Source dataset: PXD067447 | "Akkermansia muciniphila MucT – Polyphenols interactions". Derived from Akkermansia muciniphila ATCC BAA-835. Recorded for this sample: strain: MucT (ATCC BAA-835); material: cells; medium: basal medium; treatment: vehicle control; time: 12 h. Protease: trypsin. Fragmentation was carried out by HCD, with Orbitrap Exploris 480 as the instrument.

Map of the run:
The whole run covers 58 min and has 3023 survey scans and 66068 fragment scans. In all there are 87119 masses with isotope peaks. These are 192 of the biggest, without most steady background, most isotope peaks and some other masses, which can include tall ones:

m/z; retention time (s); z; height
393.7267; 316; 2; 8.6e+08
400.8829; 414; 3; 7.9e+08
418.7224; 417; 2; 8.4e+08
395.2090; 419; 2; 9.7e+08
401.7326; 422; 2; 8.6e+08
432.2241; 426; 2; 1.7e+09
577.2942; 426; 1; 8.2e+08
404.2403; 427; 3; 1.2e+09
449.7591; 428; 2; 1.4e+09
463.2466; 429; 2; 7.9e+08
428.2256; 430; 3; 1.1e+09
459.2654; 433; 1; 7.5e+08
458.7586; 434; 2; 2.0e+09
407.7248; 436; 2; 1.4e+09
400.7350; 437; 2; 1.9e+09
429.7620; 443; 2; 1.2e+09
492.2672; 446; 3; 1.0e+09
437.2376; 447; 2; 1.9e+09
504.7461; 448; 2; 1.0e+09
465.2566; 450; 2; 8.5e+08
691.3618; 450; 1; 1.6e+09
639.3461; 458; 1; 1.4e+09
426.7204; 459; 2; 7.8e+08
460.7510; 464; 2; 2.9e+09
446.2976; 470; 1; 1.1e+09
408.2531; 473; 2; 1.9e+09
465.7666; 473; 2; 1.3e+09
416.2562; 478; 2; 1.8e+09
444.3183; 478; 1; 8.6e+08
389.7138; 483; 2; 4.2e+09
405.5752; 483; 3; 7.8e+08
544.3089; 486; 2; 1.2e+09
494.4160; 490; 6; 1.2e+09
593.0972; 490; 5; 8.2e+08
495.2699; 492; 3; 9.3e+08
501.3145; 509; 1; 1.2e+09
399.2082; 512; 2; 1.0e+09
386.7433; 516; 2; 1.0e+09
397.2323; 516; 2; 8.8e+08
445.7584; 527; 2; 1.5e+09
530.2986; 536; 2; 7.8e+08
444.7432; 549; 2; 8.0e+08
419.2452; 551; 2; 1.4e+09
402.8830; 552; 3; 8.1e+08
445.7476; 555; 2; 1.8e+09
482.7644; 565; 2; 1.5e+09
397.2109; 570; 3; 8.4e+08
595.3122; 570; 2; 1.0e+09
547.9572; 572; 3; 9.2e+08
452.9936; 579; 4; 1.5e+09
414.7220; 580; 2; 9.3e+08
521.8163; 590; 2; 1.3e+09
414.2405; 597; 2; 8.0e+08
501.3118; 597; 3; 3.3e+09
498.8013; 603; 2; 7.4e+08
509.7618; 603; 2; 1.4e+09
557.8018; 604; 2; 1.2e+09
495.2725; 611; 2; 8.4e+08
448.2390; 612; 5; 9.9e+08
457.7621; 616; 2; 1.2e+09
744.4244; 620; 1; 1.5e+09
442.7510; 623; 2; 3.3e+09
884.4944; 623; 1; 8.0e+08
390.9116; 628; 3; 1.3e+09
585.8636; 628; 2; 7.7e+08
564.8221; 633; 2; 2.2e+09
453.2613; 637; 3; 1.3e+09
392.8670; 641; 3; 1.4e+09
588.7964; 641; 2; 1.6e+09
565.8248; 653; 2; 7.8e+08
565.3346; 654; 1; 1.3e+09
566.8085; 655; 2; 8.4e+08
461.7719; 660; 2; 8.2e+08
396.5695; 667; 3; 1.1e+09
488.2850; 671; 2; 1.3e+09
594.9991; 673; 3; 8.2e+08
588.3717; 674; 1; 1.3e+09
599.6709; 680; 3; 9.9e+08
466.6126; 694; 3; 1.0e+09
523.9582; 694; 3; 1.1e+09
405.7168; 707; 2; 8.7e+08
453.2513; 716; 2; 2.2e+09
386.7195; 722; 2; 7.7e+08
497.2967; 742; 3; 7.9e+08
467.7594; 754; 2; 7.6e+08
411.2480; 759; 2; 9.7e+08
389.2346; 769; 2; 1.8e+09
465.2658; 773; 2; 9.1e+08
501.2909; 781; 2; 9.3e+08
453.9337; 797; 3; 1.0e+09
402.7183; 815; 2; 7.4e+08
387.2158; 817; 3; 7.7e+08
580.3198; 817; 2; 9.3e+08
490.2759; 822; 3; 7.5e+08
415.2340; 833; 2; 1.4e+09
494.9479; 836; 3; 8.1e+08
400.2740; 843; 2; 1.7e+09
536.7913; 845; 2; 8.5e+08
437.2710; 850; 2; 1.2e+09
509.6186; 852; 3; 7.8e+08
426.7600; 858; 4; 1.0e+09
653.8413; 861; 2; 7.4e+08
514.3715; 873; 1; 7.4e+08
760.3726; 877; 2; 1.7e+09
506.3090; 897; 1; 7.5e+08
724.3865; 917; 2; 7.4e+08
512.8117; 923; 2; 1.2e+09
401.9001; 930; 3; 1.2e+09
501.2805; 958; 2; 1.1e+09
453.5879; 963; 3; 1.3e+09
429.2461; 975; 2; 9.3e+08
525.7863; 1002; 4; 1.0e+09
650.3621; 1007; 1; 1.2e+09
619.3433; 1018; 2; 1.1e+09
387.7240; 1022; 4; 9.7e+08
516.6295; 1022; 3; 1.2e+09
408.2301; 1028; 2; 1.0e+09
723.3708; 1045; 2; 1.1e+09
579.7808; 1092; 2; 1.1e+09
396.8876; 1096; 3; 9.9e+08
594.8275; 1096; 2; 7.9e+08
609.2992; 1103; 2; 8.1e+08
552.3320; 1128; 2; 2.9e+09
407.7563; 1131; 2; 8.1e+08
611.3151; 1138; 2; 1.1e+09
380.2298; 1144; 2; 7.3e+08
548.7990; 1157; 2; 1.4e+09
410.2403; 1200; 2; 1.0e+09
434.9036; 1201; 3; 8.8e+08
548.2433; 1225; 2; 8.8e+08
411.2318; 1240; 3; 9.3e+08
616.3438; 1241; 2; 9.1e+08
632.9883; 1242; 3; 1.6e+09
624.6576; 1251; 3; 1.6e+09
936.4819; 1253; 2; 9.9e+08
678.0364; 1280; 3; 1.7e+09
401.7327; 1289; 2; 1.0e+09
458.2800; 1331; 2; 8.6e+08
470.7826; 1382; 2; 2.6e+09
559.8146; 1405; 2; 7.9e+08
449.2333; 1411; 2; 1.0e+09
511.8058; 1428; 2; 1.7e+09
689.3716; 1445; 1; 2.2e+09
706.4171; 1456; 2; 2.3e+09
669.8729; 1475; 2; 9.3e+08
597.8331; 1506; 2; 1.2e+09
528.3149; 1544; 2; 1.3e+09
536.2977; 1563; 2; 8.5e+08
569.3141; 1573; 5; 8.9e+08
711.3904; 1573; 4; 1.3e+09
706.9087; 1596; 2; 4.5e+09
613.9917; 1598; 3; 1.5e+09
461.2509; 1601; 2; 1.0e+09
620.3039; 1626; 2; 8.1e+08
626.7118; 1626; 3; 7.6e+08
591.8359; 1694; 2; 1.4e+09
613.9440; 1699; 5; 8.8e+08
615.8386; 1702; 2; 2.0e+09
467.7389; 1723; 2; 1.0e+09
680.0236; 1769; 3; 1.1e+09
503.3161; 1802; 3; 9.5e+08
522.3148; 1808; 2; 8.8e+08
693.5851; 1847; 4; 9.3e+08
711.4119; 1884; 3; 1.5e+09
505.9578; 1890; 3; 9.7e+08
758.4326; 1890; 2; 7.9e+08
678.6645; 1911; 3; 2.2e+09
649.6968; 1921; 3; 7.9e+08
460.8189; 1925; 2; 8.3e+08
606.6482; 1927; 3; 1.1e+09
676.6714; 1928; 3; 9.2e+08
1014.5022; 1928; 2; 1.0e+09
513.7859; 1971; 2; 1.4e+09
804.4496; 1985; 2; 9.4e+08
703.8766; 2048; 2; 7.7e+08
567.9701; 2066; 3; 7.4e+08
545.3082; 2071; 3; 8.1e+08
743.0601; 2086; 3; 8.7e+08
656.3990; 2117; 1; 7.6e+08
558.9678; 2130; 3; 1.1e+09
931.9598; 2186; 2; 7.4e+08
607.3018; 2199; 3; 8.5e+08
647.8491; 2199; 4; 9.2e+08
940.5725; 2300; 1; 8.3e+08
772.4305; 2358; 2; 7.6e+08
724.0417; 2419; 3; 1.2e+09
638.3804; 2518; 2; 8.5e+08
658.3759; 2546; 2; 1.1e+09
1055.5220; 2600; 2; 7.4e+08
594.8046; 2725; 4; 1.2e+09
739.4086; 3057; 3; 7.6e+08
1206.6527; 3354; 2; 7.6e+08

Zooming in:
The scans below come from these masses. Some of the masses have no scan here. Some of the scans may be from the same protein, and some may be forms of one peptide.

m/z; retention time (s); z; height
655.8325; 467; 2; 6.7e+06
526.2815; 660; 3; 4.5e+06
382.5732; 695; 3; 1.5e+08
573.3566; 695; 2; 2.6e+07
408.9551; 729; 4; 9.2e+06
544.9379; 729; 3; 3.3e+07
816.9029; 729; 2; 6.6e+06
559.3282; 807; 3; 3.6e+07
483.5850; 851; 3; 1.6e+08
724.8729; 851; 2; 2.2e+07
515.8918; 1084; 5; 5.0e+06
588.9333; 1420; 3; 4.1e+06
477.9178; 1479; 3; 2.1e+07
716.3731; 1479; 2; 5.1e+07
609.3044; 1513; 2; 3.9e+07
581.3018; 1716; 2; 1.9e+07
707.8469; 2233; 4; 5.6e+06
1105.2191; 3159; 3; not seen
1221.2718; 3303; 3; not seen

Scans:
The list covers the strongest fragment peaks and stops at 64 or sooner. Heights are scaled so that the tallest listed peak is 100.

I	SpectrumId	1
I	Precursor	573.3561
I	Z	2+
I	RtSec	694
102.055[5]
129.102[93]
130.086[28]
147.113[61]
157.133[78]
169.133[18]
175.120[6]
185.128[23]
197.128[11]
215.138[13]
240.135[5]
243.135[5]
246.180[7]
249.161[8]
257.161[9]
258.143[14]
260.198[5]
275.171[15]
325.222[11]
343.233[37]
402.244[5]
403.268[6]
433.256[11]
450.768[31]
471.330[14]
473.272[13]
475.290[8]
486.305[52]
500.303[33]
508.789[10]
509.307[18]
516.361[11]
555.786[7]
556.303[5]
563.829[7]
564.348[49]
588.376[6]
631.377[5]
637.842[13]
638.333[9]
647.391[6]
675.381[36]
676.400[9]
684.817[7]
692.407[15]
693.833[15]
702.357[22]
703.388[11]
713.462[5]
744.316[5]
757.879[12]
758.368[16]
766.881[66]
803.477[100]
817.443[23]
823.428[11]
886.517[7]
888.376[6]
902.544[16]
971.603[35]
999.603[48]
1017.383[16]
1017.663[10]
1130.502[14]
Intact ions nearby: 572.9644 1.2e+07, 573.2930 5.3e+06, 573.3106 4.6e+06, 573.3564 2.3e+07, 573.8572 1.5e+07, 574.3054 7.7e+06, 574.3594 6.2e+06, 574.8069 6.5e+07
Sequence: IYRLEKPVK (almost certain)
Protein: Glycoside hydrolase family 57 (Amuc_1868, B2UN71)
Peak annotations:
| m/z | ion |
|---|---|
| 803.477 | b6 |
| 129.102 | y1-H2O |
| 147.113 | y1 |
| 564.348 | parent-H2O++ |
| 999.603 | b8 |
| 343.233 | y3 |
| 675.381 | b5 |
| 971.603 | a8 |
| 500.303 | b8++ |
| 450.768 | b7++ |
| 130.086 | y1-NH3 |
| 471.330 | y4 |
| 325.222 | y3-H2O |
| 433.256 | b3 |
| 249.161 | a2 |
| 246.180 | y2 |
| 647.391 | a5 |
| 402.244 | b6++ |
| 713.462 | y6 |
| 102.055 | E immonium |

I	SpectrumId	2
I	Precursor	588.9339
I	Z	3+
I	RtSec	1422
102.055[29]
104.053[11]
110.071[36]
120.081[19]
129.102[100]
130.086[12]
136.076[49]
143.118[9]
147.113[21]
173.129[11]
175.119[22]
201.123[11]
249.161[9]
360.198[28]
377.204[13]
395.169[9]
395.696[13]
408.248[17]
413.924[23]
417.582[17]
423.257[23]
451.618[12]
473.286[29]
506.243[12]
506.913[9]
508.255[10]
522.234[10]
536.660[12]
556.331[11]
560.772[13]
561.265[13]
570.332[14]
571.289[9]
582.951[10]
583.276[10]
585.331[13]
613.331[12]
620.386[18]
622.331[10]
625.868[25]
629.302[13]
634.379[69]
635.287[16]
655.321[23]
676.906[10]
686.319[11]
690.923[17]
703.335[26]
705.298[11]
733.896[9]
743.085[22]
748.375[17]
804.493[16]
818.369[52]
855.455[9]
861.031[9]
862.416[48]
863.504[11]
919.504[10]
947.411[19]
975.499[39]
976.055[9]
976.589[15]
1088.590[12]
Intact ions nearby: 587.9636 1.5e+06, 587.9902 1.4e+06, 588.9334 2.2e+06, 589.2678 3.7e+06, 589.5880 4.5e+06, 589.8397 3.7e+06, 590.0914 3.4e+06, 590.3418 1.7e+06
Sequence: IGEHAFYEDDDLNAR (almost certain)
Protein: Glycoside hydrolase family 57 (Amuc_1868, B2UN71)
Peak annotations:
| m/z | ion |
|---|---|
| 818.369 | b7 |
| 136.076 | Y immonium |
| 110.071 | H immonium |
| 102.055 | E immonium |
| 473.286 | y4 |
| 360.198 | y3 |
| 703.335 | y6 |
| 655.321 | b6 |
| 175.119 | y1 |
| 120.081 | F immonium |
| 947.411 | b8 |
| 686.319 | y6-NH3 |
| 508.255 | b5 |
| 143.118 | a2 |
| 395.169 | int(GEHA) |
| 571.289 | y5-NH3 |
Probable second peptide in the scan: KYLLKDKAGIHIINLEETEK (4+), giving y1 147.113, y3 377.204, y4 506.243, y5 635.287, y6 748.375, y7 862.416, y8 975.499, y9 1088.590

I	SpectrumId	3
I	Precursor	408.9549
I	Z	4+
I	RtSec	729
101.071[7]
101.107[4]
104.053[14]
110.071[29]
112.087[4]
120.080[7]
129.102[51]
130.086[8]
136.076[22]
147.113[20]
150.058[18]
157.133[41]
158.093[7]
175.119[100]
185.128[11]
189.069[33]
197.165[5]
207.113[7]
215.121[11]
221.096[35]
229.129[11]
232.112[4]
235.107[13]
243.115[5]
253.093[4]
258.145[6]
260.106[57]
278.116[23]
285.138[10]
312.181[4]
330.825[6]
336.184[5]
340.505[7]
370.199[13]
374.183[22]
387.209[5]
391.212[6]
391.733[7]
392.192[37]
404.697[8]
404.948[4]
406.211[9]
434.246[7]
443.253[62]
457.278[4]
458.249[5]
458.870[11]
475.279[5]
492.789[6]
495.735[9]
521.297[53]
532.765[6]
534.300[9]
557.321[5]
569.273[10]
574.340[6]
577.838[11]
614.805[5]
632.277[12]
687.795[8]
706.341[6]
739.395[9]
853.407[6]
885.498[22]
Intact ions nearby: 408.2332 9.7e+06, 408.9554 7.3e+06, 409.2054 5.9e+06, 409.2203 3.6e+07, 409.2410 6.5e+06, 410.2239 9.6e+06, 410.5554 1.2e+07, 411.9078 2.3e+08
Sequence: KLQSADHFHYMQK (almost certain)
Protein: Glycoside hydrolase family 57 (Amuc_1868, B2UN71)
Peak annotations:
| m/z | ion |
|---|---|
| 129.102 | y1-H2O |
| 110.071 | H immonium |
| 136.076 | Y immonium |
| 147.113 | y1 |
| 104.053 | M immonium |
| 632.277 | y10++ |
| 285.138 | y4++ |
| 569.273 | y4 |
| 406.211 | y3 |
| 495.735 | y7++ |
| 130.086 | y1-NH3 |
| 404.697 | parent-NH3++++ |
| 687.795 | y11-NH3++ |
| 101.071 | Q immonium |
| 120.080 | F immonium |
| 330.825 | y7+++ |
| 532.765 | b9++ |
| 706.341 | y5 |
| 853.407 | y6 |
| 258.145 | y2-NH3 |
| 404.948 | parent-NH3++++ M+1 |
| 101.107 | a1 |
| 457.278 | b4 |

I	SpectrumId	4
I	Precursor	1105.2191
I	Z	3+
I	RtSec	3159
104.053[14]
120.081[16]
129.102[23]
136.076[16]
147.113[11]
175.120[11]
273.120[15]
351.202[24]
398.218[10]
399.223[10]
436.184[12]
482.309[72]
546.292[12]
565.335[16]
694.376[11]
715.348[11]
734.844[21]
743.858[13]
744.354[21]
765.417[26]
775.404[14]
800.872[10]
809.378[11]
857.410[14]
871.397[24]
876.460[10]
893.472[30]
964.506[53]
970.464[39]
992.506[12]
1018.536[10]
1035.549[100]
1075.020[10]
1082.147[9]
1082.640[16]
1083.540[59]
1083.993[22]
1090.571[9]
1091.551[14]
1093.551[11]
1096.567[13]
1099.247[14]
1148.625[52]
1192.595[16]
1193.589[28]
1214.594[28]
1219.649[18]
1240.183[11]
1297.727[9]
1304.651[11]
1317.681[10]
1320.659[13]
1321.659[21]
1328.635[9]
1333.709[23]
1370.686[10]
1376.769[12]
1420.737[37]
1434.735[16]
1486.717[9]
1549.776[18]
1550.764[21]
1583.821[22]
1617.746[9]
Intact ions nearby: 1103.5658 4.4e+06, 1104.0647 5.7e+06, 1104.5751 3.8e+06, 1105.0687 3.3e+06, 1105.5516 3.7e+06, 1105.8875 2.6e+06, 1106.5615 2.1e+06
Sequence: LFHQETDVLMNTGMLYSNAIAAQAETLGFK (almost certain)
Protein: Glycoside hydrolase family 57 (Amuc_1868, B2UN71)
Peak annotations:
| m/z | ion |
|---|---|
| 1035.549 | y10 |
| 1083.540 | b9 |
| 964.506 | y9 |
| 1148.625 | y11 |
| 970.464 | b8 |
| 1420.737 | y14 |
| 893.472 | y8 |
| 1214.594 | b10 |
| 765.417 | y7 |
| 351.202 | y3 |
| 871.397 | b7 |
| 129.102 | y1-H2O |
| 1333.709 | y13 |
| 1583.821 | y15 |
| 1321.659 | y25-NH3++ |
| 734.844 | b13-H2O++ |
| 744.354 | b13++ M+1 |
| 1219.649 | y12 |
| 136.076 | Y immonium |
| 565.335 | y5 |
| 120.081 | F immonium |
| 273.120 | int(NTG) |
| 857.410 | b15-NH3++ |
| 104.053 | M immonium |
| 743.858 | b13++ |
| 436.184 | int(YSNA) |
| 694.376 | y6 |
| 809.378 | b14++ |
| 715.348 | b12++ |
| 147.113 | y1 |
| 876.460 | y8-NH3 |
| 1018.536 | y10-NH3 |
| 398.218 | b3 |
| 800.872 | b14-NH3++ |
| 1486.717 | b13 |
| 1328.635 | b11 |
| 1617.746 | b14 |

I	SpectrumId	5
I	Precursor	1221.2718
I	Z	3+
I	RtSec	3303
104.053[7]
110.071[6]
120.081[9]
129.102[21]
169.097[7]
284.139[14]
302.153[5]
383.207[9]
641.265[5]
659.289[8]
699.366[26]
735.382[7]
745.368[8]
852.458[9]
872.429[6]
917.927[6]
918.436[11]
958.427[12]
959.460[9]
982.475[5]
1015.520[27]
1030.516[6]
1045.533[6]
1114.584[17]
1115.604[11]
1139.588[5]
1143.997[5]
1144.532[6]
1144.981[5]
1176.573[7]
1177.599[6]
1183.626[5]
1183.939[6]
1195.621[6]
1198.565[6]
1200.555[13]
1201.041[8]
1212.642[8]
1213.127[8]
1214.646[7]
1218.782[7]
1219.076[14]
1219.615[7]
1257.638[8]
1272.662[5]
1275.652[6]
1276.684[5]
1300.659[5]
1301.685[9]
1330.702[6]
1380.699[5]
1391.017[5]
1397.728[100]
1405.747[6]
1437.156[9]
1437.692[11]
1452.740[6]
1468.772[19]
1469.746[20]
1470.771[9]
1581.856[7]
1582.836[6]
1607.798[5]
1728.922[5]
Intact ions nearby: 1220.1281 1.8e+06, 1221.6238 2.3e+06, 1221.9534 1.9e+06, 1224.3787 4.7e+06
Sequence: GIMADGNPAMLKGFTSNEVFLAPWVYNTTTIFR (highly likely)
Protein: Glycoside hydrolase family 57 (Amuc_1868, B2UN71)
Peak annotations:
| m/z | ion |
|---|---|
| 1397.728 | y11 |
| 1015.520 | y8 |
| 699.366 | y11++ |
| 1468.772 | y12 |
| 1114.584 | y9 |
| 284.139 | b3-H2O |
| 958.427 | b10 |
| 918.436 | b18++ M+1 |
| 383.207 | int(PWV) |
| 120.081 | F immonium |
| 852.458 | y7 |
| 659.289 | b7 |
| 1581.856 | y13 |
| 169.097 | int(PA) |
| 104.053 | M immonium |
| 917.927 | b18++ |
| 1380.699 | y11-NH3 |
| 1300.659 | y10 |
| 1728.922 | y14 |
| 641.265 | b7-H2O |
| 302.153 | b3 |

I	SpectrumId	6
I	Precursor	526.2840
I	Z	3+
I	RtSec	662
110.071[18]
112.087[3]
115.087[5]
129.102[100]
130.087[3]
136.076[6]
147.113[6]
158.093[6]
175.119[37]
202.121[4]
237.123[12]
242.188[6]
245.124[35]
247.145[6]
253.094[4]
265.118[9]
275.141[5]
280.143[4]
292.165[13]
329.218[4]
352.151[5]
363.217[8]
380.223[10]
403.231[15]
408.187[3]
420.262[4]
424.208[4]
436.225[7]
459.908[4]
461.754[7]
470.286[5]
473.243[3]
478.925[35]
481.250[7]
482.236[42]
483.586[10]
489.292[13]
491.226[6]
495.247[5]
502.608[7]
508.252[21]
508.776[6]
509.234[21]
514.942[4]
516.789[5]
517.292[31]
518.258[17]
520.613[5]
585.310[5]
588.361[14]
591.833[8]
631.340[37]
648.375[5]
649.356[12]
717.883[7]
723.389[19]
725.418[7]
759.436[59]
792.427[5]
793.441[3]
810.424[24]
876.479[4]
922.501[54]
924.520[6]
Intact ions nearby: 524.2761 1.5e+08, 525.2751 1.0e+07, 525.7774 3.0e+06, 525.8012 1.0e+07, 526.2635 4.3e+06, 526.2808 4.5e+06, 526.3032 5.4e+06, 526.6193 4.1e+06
Sequence: AAHDKDLTHVWRK (highly likely)
Protein: Glycoside hydrolase family 57 (Amuc_1868, B2UN71)
Peak annotations:
| m/z | ion |
|---|---|
| 129.102 | y1-H2O |
| 478.925 | y11+++ |
| 110.071 | H immonium |
| 588.361 | y4 |
| 489.292 | y3 |
| 649.356 | y10++ |
| 591.833 | y9++ |
| 363.217 | y5++ |
| 717.883 | y11++ |
| 725.418 | y5 |
| 502.608 | y12+++ |
| 147.113 | y1 |
| 115.087 | a2 |
| 520.613 | parent-NH3+++ |
| 470.286 | y7++ |
| 495.247 | b9++ |
| 280.143 | b3 |
| 112.087 | R-NH3 immonium |
| 130.087 | y1-NH3 |
Probable second peptide in the scan: KYKLDVER (2+), giving y1 175.119, b2 292.165, y3 403.231, b3 420.262, y4 518.258, y5 631.340, b5 648.375, y6 759.436, b7 876.479, y7 922.501

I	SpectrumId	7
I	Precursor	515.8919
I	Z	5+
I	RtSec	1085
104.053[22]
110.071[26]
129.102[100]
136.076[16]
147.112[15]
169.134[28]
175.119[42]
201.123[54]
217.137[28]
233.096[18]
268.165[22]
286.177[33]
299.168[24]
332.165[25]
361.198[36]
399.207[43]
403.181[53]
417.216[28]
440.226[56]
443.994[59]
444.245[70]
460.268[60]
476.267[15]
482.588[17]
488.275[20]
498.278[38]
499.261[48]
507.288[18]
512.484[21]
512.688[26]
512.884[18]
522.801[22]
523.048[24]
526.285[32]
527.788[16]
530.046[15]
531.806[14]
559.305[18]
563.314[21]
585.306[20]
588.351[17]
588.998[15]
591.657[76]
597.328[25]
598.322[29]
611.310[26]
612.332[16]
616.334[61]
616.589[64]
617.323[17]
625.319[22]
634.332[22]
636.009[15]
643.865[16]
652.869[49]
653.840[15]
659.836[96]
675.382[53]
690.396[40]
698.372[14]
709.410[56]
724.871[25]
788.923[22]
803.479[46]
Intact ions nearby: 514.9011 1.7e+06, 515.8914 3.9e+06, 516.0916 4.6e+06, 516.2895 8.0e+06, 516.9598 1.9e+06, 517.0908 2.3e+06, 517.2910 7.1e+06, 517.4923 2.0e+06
Sequence: IYRLEKPVKAAHDKDLTHVWR (almost certain)
Protein: Glycoside hydrolase family 57 (Amuc_1868, B2UN71)
Peak annotations:
| m/z | ion |
|---|---|
| 591.657 | y15+++ |
| 460.268 | y3 |
| 675.382 | b5 |
| 803.479 | b6 |
| 175.119 | y1 |
| 361.198 | y2 |
| 526.285 | y13+++ |
| 512.688 | parent-NH3^5 M+1 |
| 110.071 | H immonium |
| 724.871 | y12++ |
| 597.328 | y4 |
| 299.168 | y4++ |
| 788.923 | y13++ |
| 512.484 | parent-NH3^5 |
| 585.306 | y9++ |
| 559.305 | y14+++ |
| 527.788 | y8++ |
| 136.076 | Y immonium |
| 588.998 | b15+++ |
| 653.840 | y10++ |
| 698.372 | y5 |

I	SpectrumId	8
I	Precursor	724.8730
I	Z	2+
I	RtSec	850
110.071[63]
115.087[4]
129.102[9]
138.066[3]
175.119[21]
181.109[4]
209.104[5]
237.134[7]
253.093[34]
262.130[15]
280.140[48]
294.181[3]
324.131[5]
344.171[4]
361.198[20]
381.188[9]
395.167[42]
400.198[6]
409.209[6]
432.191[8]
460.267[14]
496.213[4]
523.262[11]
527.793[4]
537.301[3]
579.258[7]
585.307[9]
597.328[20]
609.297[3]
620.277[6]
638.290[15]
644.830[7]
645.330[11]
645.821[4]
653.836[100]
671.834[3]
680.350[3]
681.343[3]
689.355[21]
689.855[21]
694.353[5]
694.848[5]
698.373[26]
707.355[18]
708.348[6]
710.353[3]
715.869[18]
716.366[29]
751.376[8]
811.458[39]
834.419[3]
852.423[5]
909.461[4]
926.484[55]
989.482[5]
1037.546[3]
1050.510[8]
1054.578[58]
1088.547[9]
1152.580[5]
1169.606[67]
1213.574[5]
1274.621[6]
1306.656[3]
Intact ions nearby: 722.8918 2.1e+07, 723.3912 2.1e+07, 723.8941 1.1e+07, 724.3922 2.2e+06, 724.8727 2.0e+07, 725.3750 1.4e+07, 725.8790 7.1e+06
Relative to scan 6, the neutral mass is about 128.10 Da lighter. Recurring here: scan 6's b3. Moved by the same mass, divided by the ion's charge: that scan's y3 to 361.198 (y2 here), y4 to 460.267 (y3 here), y5 to 597.328 (y4 here), y9++ to 527.793 (y8++ here), y10++ to 585.307 (y9++ here).
Sequence: AAHDKDLTHVWR (almost certain)
Protein: Glycoside hydrolase family 57 (Amuc_1868, B2UN71)
Peak annotations:
| m/z | ion |
|---|---|
| 653.836 | y10++ |
| 1169.606 | y9 |
| 110.071 | H immonium |
| 1054.578 | y8 |
| 926.484 | y7 |
| 280.140 | b3 |
| 395.167 | b4 |
| 811.458 | y6 |
| 253.093 | int(HD) |
| 716.366 | parent-NH3++ |
| 698.373 | y5 |
| 689.855 | y11++ M+1 |
| 175.119 | y1 |
| 689.355 | y11++ |
| 361.198 | y2 |
| 597.328 | y4 |
| 715.869 | parent-H2O++ |
| 638.290 | b6 |
| 262.130 | b3-H2O |
| 460.267 | y3 |
| 523.262 | b5 |
| 645.330 | y10-H2O++ M+1 |
| 381.188 | int(HDK) |
| 1088.547 | b10 |
| 585.307 | y9++ |
| 751.376 | b7 |
| 237.134 | int(HV) |
| 644.830 | y10-H2O++ |
| 620.277 | b6-H2O |
| 1274.621 | b11 |
| 989.482 | b9 |
| 852.423 | b8 |
| 324.131 | int(AHD) |
| 1152.580 | y9-NH3 |
| 209.104 | int(AH) |
| 496.213 | int(HDKD) |
| 181.109 | int(AH-CO) |
| 115.087 | a2 |
| 909.461 | y7-NH3 |
| 344.171 | y2-NH3 |
| 527.793 | y8++ |
| 1306.656 | y10 |
| 1037.546 | y8-NH3 |
| 681.343 | y5-NH3 |

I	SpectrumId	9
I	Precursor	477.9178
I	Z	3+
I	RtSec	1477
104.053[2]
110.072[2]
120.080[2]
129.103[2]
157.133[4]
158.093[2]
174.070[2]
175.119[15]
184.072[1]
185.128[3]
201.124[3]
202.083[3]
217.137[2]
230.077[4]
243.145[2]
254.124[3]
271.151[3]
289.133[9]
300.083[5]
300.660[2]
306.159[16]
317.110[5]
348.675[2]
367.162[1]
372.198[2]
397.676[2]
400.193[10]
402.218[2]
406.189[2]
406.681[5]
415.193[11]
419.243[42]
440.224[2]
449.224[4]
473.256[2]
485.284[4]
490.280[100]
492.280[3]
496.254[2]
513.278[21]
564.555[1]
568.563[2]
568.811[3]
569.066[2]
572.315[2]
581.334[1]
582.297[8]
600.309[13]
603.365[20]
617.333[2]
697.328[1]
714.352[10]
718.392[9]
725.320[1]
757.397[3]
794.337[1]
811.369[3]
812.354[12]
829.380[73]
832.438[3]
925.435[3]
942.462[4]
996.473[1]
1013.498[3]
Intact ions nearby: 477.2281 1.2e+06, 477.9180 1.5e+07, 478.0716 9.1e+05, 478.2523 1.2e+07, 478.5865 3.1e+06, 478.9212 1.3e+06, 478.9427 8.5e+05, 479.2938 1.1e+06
Sequence: NRELSNDLAIMR (almost certain)
Protein: Glycoside hydrolase family 57 (Amuc_1868, B2UN71)
Peak annotations:
| m/z | ion |
|---|---|
| 490.280 | y4 |
| 829.380 | b7 |
| 419.243 | y3 |
| 513.278 | b4 |
| 603.365 | y5 |
| 306.159 | y2 |
| 175.119 | y1 |
| 600.309 | b5 |
| 812.354 | b7-NH3 |
| 415.193 | b7++ |
| 400.193 | b3 |
| 714.352 | b6 |
| 289.133 | y2-NH3 |
| 718.392 | y6 |
| 582.297 | b5-H2O |
| 317.110 | int(SND) |
| 406.681 | b7-NH3++ |
| 485.284 | a4 |
| 157.133 | int(LA-CO) |
| 230.077 | int(ND) |
| 942.462 | b8 |
| 202.083 | int(SN) |
| 185.128 | int(LA) |
| 1013.498 | b9 |
| 271.151 | b2 |
| 832.438 | y7 |
| 925.435 | b8-NH3 |
| 201.124 | int(LS) |
| 254.124 | b2-NH3 |
| 811.369 | b7-H2O |
| 158.093 | y1-NH3 |
| 104.053 | M immonium |
| 572.315 | a5 |
| 473.256 | y4-NH3 |
| 300.660 | b5++ |
| 348.675 | b6-H2O++ |
| 402.218 | y3-NH3 |
| 496.254 | b4-NH3 |
| 406.189 | b7-H2O++ |
| 372.198 | a3 |
| 697.328 | b6-NH3 |
| 184.072 | int(SN-H2O) |
| 996.473 | b9-NH3 |

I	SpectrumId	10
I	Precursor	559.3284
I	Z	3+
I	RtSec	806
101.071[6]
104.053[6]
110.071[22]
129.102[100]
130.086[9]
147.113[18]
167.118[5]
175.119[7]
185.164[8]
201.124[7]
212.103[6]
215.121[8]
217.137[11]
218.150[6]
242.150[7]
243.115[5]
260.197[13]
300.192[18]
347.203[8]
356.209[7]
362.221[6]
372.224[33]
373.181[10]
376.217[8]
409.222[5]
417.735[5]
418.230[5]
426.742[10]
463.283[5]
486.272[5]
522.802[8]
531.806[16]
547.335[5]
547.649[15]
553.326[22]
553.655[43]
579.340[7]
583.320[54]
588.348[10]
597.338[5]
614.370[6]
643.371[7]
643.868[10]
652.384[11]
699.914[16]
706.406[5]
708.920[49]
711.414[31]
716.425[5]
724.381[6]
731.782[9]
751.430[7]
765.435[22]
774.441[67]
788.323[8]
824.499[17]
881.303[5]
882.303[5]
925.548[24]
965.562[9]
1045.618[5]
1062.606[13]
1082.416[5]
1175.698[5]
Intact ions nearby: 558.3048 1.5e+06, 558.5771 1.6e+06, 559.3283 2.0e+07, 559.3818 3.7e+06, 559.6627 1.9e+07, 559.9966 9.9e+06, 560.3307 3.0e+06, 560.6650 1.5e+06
Sequence: unidentified

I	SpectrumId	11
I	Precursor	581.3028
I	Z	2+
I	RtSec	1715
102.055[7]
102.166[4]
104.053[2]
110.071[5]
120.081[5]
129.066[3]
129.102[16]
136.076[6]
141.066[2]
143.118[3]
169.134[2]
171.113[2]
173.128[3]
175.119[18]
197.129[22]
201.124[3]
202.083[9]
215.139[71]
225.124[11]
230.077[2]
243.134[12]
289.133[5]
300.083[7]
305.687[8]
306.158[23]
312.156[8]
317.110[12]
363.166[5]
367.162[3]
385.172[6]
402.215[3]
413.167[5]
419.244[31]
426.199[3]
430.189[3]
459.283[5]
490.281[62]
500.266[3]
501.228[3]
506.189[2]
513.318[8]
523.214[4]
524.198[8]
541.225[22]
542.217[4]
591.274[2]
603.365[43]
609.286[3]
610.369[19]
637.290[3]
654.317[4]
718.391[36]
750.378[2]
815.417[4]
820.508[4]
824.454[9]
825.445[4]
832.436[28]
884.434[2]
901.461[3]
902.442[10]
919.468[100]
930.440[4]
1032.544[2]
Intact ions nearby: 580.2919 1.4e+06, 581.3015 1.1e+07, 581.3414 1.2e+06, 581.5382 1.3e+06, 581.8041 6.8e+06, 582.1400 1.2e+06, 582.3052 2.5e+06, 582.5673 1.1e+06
Against scan 9, this peptide measures about 270.14 Da lighter. Shared peaks include scan 9's y1, y2, y3, y4, y5, y6 and y7. Shifted by that mass: that scan's b4 to 243.134 (b2 here).
Sequence: ELSNDLAIMR (almost certain)
Protein: Glycoside hydrolase family 57 (Amuc_1868, B2UN71)
Peak annotations:
| m/z | ion |
|---|---|
| 919.468 | y8 |
| 215.139 | a2 |
| 490.281 | y4 |
| 603.365 | y5 |
| 718.391 | y6 |
| 419.244 | y3 |
| 832.436 | y7 |
| 306.158 | y2 |
| 541.225 | b5-H2O |
| 175.119 | y1 |
| 243.134 | b2 |
| 317.110 | int(SND) |
| 225.124 | b2-H2O |
| 902.442 | y8-NH3 |
| 202.083 | int(SN) |
| 312.156 | b3-H2O |
| 102.055 | a1 |
| 289.133 | y2-NH3 |
| 901.461 | y8-H2O |
| 173.128 | int(LS-CO) |
| 201.124 | int(LS) |
| 426.199 | b4-H2O |
| 402.215 | y3-NH3 |
| 1032.544 | y9 |
| 230.077 | int(ND) |
| 104.053 | M immonium |

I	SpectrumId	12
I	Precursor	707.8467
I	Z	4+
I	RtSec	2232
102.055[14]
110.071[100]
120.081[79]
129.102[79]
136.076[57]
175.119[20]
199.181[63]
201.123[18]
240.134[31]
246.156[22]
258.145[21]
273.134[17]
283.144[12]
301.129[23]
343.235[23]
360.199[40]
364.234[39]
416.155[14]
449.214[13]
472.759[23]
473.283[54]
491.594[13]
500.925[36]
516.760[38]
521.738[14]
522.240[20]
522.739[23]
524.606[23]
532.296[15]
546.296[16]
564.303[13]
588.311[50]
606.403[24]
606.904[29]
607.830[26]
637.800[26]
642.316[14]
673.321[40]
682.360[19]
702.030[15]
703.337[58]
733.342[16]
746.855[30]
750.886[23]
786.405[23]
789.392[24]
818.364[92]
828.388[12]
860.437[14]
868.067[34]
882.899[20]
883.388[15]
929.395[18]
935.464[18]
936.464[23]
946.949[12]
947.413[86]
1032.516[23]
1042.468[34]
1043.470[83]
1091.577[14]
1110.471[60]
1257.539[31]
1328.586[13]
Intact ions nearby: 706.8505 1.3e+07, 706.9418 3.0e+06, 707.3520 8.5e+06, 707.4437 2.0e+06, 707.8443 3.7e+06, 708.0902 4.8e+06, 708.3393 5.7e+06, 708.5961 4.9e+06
Relative to scan 2, this peptide measures about 1063.58 Da heavier. The peaks in common include scan 2's y1, y3, y4 and y6.
Sequence: LIHYDFFKIGEHAFYEDDDLNAR (highly likely)
Protein: Glycoside hydrolase family 57 (Amuc_1868, B2UN71)
Peak annotations:
| m/z | ion |
|---|---|
| 110.071 | H immonium |
| 818.364 | y7 |
| 947.413 | y8 |
| 120.081 | F immonium |
| 199.181 | a2 |
| 1110.471 | y9 |
| 703.337 | y6 |
| 136.076 | Y immonium |
| 473.283 | y4 |
| 588.311 | y5 |
| 360.199 | y3 |
| 364.234 | b3 |
| 500.925 | b12+++ |
| 868.067 | y21+++ |
| 1257.539 | y10 |
| 789.392 | b6 |
| 524.606 | b13+++ |
| 786.405 | b13++ |
| 936.464 | b7 |
| 750.886 | b12++ |
| 301.129 | int(HY) |
| 246.156 | y2 |
| 175.119 | y1 |
| 882.899 | y15++ |
| 682.360 | b11++ |
| 929.395 | y8-H2O |
| 273.134 | int(HY-CO) |
| 416.155 | int(HYD) |
| 102.055 | E immonium |
| 1328.586 | y11 |
| 946.949 | y16++ |

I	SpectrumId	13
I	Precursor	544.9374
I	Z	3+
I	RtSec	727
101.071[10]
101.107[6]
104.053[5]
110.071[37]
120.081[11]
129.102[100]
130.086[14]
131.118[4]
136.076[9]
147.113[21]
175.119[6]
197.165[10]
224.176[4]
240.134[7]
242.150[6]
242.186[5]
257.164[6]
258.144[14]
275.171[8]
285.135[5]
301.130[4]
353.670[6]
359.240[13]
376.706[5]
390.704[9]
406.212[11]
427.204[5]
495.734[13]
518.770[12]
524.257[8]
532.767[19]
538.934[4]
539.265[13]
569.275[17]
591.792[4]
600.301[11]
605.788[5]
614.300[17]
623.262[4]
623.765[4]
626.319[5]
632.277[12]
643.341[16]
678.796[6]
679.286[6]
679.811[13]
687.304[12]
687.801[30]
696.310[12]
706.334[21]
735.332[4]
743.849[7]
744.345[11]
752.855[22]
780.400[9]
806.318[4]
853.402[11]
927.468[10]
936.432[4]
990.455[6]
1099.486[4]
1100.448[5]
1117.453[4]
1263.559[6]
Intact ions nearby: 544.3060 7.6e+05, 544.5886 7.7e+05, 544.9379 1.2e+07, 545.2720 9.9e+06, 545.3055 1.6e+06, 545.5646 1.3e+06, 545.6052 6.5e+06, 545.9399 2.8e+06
The same neutral mass as scan 3, in a different charge state and at about the same time. Recurring here: that scan's b9++, y1, y3, y4, y5, y6, y7++ and y10++.
Sequence: KLQSADHFHYMQK (almost certain)
Protein: Glycoside hydrolase family 57 (Amuc_1868, B2UN71)
Peak annotations:
| m/z | ion |
|---|---|
| 129.102 | y1-H2O |
| 110.071 | H immonium |
| 687.801 | y11-NH3++ |
| 752.855 | y12++ |
| 706.334 | y5 |
| 147.113 | y1 |
| 532.767 | b9++ |
| 569.275 | y4 |
| 614.300 | b10++ |
| 643.341 | b6 |
| 130.086 | y1-NH3 |
| 258.144 | y2-NH3 |
| 539.265 | parent-NH3+++ |
| 495.734 | y7++ |
| 687.304 | y11-H2O++ |
| 696.310 | y11++ |
| 632.277 | y10++ |
| 120.081 | F immonium |
| 853.402 | y6 |
| 406.212 | y3 |
| 744.345 | y12-NH3++ |
| 101.071 | Q immonium |
| 927.468 | b8 |
| 390.704 | b7++ |
| 780.400 | b7 |
| 136.076 | Y immonium |
| 524.257 | b9-NH3++ |
| 275.171 | y2 |
| 743.849 | b12++ |
| 101.107 | a1 |
| 353.670 | y5++ |
| 990.455 | y7 |
| 1263.559 | y10 |
| 242.150 | int(LQ) |
| 605.788 | b10-NH3++ |
| 285.135 | int(HF) |
| 427.204 | y6++ |
| 104.053 | M immonium |
| 242.186 | b2 |
| 626.319 | b6-NH3 |
| 301.130 | int(HY) |
| 735.332 | b12-NH3++ |
| 623.765 | y10-NH3++ |
| 538.934 | parent-H2O+++ |
| 224.176 | b2-H2O |

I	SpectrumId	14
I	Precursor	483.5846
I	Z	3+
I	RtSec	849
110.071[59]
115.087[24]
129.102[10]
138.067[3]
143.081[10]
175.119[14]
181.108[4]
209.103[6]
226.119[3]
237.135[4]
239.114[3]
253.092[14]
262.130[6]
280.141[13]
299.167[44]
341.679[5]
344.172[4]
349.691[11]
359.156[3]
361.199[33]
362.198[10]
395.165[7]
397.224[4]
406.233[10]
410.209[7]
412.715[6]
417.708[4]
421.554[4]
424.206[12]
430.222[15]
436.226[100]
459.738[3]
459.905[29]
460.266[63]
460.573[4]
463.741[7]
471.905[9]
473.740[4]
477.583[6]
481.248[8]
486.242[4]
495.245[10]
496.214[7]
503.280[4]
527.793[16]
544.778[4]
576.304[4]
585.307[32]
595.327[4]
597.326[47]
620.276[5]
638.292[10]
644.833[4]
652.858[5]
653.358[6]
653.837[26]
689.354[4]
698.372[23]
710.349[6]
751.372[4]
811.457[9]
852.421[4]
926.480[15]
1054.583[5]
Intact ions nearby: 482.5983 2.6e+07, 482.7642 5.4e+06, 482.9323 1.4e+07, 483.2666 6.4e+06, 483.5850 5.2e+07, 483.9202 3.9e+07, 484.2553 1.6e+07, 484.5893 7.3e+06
Same neutral mass as scan 8, at another charge and at about the same time. Recurring here: that scan's y5, y6, y7, y8, y8++, y9++, y10++ and y11++.
Sequence: AAHDKDLTHVWR (almost certain)
Protein: Glycoside hydrolase family 57 (Amuc_1868, B2UN71)
Peak annotations:
| m/z | ion |
|---|---|
| 436.226 | y10+++ |
| 460.266 | y3 |
| 110.071 | H immonium |
| 597.326 | y4 |
| 299.167 | y4++ |
| 361.199 | y2 |
| 585.307 | y9++ |
| 459.905 | y11+++ |
| 653.837 | y10++ |
| 115.087 | a2 |
| 698.372 | y5 |
| 527.793 | y8++ |
| 926.480 | y7 |
| 175.119 | y1 |
| 253.092 | int(HD) |
| 280.141 | b3 |
| 349.691 | y5++ |
| 143.081 | b2 |
| 406.233 | y6++ |
| 638.292 | b6 |
| 495.245 | b9++ |
| 811.457 | y6 |
| 395.165 | b4 |
| 496.214 | int(HDKD) |
| 463.741 | y7++ |
| 209.103 | int(AH) |
| 477.583 | parent-H2O+++ |
| 1054.583 | y8 |
| 620.276 | b6-H2O |
| 486.242 | b9-H2O++ |
| 344.172 | y2-NH3 |
| 544.778 | b10++ |
| 576.304 | y9-H2O++ |
| 751.372 | b7 |
| 397.224 | y6-H2O++ |
| 644.833 | y10-H2O++ |
| 689.354 | y11++ |
| 417.708 | b8-H2O++ |
| 852.421 | b8 |
| 181.108 | int(AH-CO) |
| 237.135 | int(HV) |
| 239.114 | int(TH) |
| 359.156 | int(DKD) |

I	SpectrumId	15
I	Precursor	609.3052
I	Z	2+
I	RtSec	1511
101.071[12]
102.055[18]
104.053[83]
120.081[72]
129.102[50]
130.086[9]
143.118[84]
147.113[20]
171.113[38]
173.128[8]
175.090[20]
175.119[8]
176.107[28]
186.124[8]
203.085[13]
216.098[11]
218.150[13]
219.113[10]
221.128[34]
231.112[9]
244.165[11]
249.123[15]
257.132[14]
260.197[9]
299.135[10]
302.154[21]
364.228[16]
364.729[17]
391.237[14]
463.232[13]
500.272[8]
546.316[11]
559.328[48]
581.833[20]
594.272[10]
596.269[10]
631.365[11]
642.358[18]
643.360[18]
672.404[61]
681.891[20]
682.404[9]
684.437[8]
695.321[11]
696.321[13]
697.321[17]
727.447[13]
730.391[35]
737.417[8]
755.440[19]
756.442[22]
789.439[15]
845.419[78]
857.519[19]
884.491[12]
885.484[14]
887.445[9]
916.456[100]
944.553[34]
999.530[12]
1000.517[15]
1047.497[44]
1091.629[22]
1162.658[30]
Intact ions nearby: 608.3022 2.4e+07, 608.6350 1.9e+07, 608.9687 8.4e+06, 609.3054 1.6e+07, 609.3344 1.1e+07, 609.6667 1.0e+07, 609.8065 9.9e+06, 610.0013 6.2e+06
Sequence: GIMADGNPAMLK (almost certain)
Protein: Glycoside hydrolase family 57 (Amuc_1868, B2UN71)
Peak annotations:
| m/z | ion |
|---|---|
| 916.456 | y9 |
| 143.118 | a2 |
| 104.053 | M immonium |
| 845.419 | y8 |
| 129.102 | y1-H2O |
| 559.328 | y5 |
| 1047.497 | y10 |
| 171.113 | b2 |
| 730.391 | y7 |
| 302.154 | b3 |
| 147.113 | y1 |
| 391.237 | y3 |
| 130.086 | y1-NH3 |
| 260.197 | y2 |
Probable second peptide in the scan: FTSQTVAFSGKPSVTIR (3+), giving y1 175.119, b2 249.123, y6 672.404, y8 857.519, y9 944.553, y10 1091.629, y11 1162.658

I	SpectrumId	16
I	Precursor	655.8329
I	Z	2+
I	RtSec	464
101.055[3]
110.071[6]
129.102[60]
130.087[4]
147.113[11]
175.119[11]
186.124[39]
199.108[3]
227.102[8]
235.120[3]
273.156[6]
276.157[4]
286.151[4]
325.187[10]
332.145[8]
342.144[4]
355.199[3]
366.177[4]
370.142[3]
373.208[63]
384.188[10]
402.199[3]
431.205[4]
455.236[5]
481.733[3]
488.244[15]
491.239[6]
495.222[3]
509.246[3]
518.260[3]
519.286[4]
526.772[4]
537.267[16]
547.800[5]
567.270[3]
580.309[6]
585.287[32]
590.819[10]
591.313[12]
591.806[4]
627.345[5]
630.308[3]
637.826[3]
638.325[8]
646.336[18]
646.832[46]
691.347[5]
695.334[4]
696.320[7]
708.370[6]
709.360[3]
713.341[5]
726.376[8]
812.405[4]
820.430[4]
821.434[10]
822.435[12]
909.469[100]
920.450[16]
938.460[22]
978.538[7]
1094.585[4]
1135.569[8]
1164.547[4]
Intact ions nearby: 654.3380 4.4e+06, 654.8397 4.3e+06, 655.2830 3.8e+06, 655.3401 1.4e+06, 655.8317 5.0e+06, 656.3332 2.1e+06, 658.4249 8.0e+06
Sequence: ESGKPVQPDPEK (almost certain)
Protein: Glycoside hydrolase family 57 (Amuc_1868, B2UN71)
Peak annotations:
| m/z | ion |
|---|---|
| 909.469 | y8 |
| 373.208 | y3 |
| 129.102 | y1-H2O |
| 646.832 | parent-H2O++ |
| 186.124 | int(GK) |
| 585.287 | y5 |
| 938.460 | b9 |
| 537.267 | int(PVQPD) |
| 920.450 | b9-H2O |
| 591.313 | y11++ |
| 147.113 | y1 |
| 325.187 | int(PVQ) |
| 384.188 | b4-H2O |
| 227.102 | int(PE) |
| 726.376 | b7 |
| 696.320 | y6-NH3 |
| 708.370 | b7-H2O |
| 273.156 | int(SGK) |
| 580.309 | b6-H2O |
| 713.341 | y6 |
| 455.236 | y8++ |
| 547.800 | y10++ |
| 1094.585 | y10 |
| 276.157 | y2 |
| 695.334 | y6-H2O |
| 519.286 | y9++ |
| 130.087 | y1-NH3 |
| 812.405 | y7 |
| 1164.547 | b11 |
| 355.199 | y3-H2O |
| 402.199 | b4 |
| 518.260 | b10++ |
| 199.108 | int(PE-CO) |
| 709.360 | b7-NH3 |
| 567.270 | y5-H2O |
| 509.246 | b10-H2O++ |

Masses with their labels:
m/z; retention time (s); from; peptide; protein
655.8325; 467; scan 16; ESGKPVQPDPEK; Glycoside hydrolase family 57 (B2UN71)
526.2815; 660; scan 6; AAHDKDLTHVWRK; Glycoside hydrolase family 57 (B2UN71)
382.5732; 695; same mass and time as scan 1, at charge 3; IYRLEKPVK; Glycoside hydrolase family 57 (B2UN71)
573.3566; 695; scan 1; IYRLEKPVK; Glycoside hydrolase family 57 (B2UN71)
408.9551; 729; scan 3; KLQSADHFHYMQK; Glycoside hydrolase family 57 (B2UN71)
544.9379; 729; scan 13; KLQSADHFHYMQK; Glycoside hydrolase family 57 (B2UN71)
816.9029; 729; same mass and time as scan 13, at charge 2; KLQSADHFHYMQK; Glycoside hydrolase family 57 (B2UN71)
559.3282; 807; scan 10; unlabelled; -
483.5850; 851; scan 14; AAHDKDLTHVWR; Glycoside hydrolase family 57 (B2UN71)
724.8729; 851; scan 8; AAHDKDLTHVWR; Glycoside hydrolase family 57 (B2UN71)
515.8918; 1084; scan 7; IYRLEKPVKAAHDKDLTHVWR; Glycoside hydrolase family 57 (B2UN71)
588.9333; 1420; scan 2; IGEHAFYEDDDLNAR; Glycoside hydrolase family 57 (B2UN71)
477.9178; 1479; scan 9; NRELSNDLAIMR; Glycoside hydrolase family 57 (B2UN71)
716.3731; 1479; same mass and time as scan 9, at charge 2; NRELSNDLAIMR; Glycoside hydrolase family 57 (B2UN71)
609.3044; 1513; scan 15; GIMADGNPAMLK; Glycoside hydrolase family 57 (B2UN71)
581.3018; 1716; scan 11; ELSNDLAIMR; Glycoside hydrolase family 57 (B2UN71)
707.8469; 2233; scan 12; LIHYDFFKIGEHAFYEDDDLNAR; Glycoside hydrolase family 57 (B2UN71)
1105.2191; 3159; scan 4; LFHQETDVLMNTGMLYSNAIAAQAETLGFK; Glycoside hydrolase family 57 (B2UN71)
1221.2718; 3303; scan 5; GIMADGNPAMLKGFTSNEVFLAPWVYNTTTIFR; Glycoside hydrolase family 57 (B2UN71)

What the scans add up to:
- Scans 1, 2, 3, 4, 5, 6, 7, 8, 9, 11, 12, 13, 14, 15 and 16: 13 peptides of Glycoside hydrolase family 57 (Amuc_1868, B2UN71). These scans cover residues 16-38, 134-208, 318-351 and 382-393 of its 395 residues.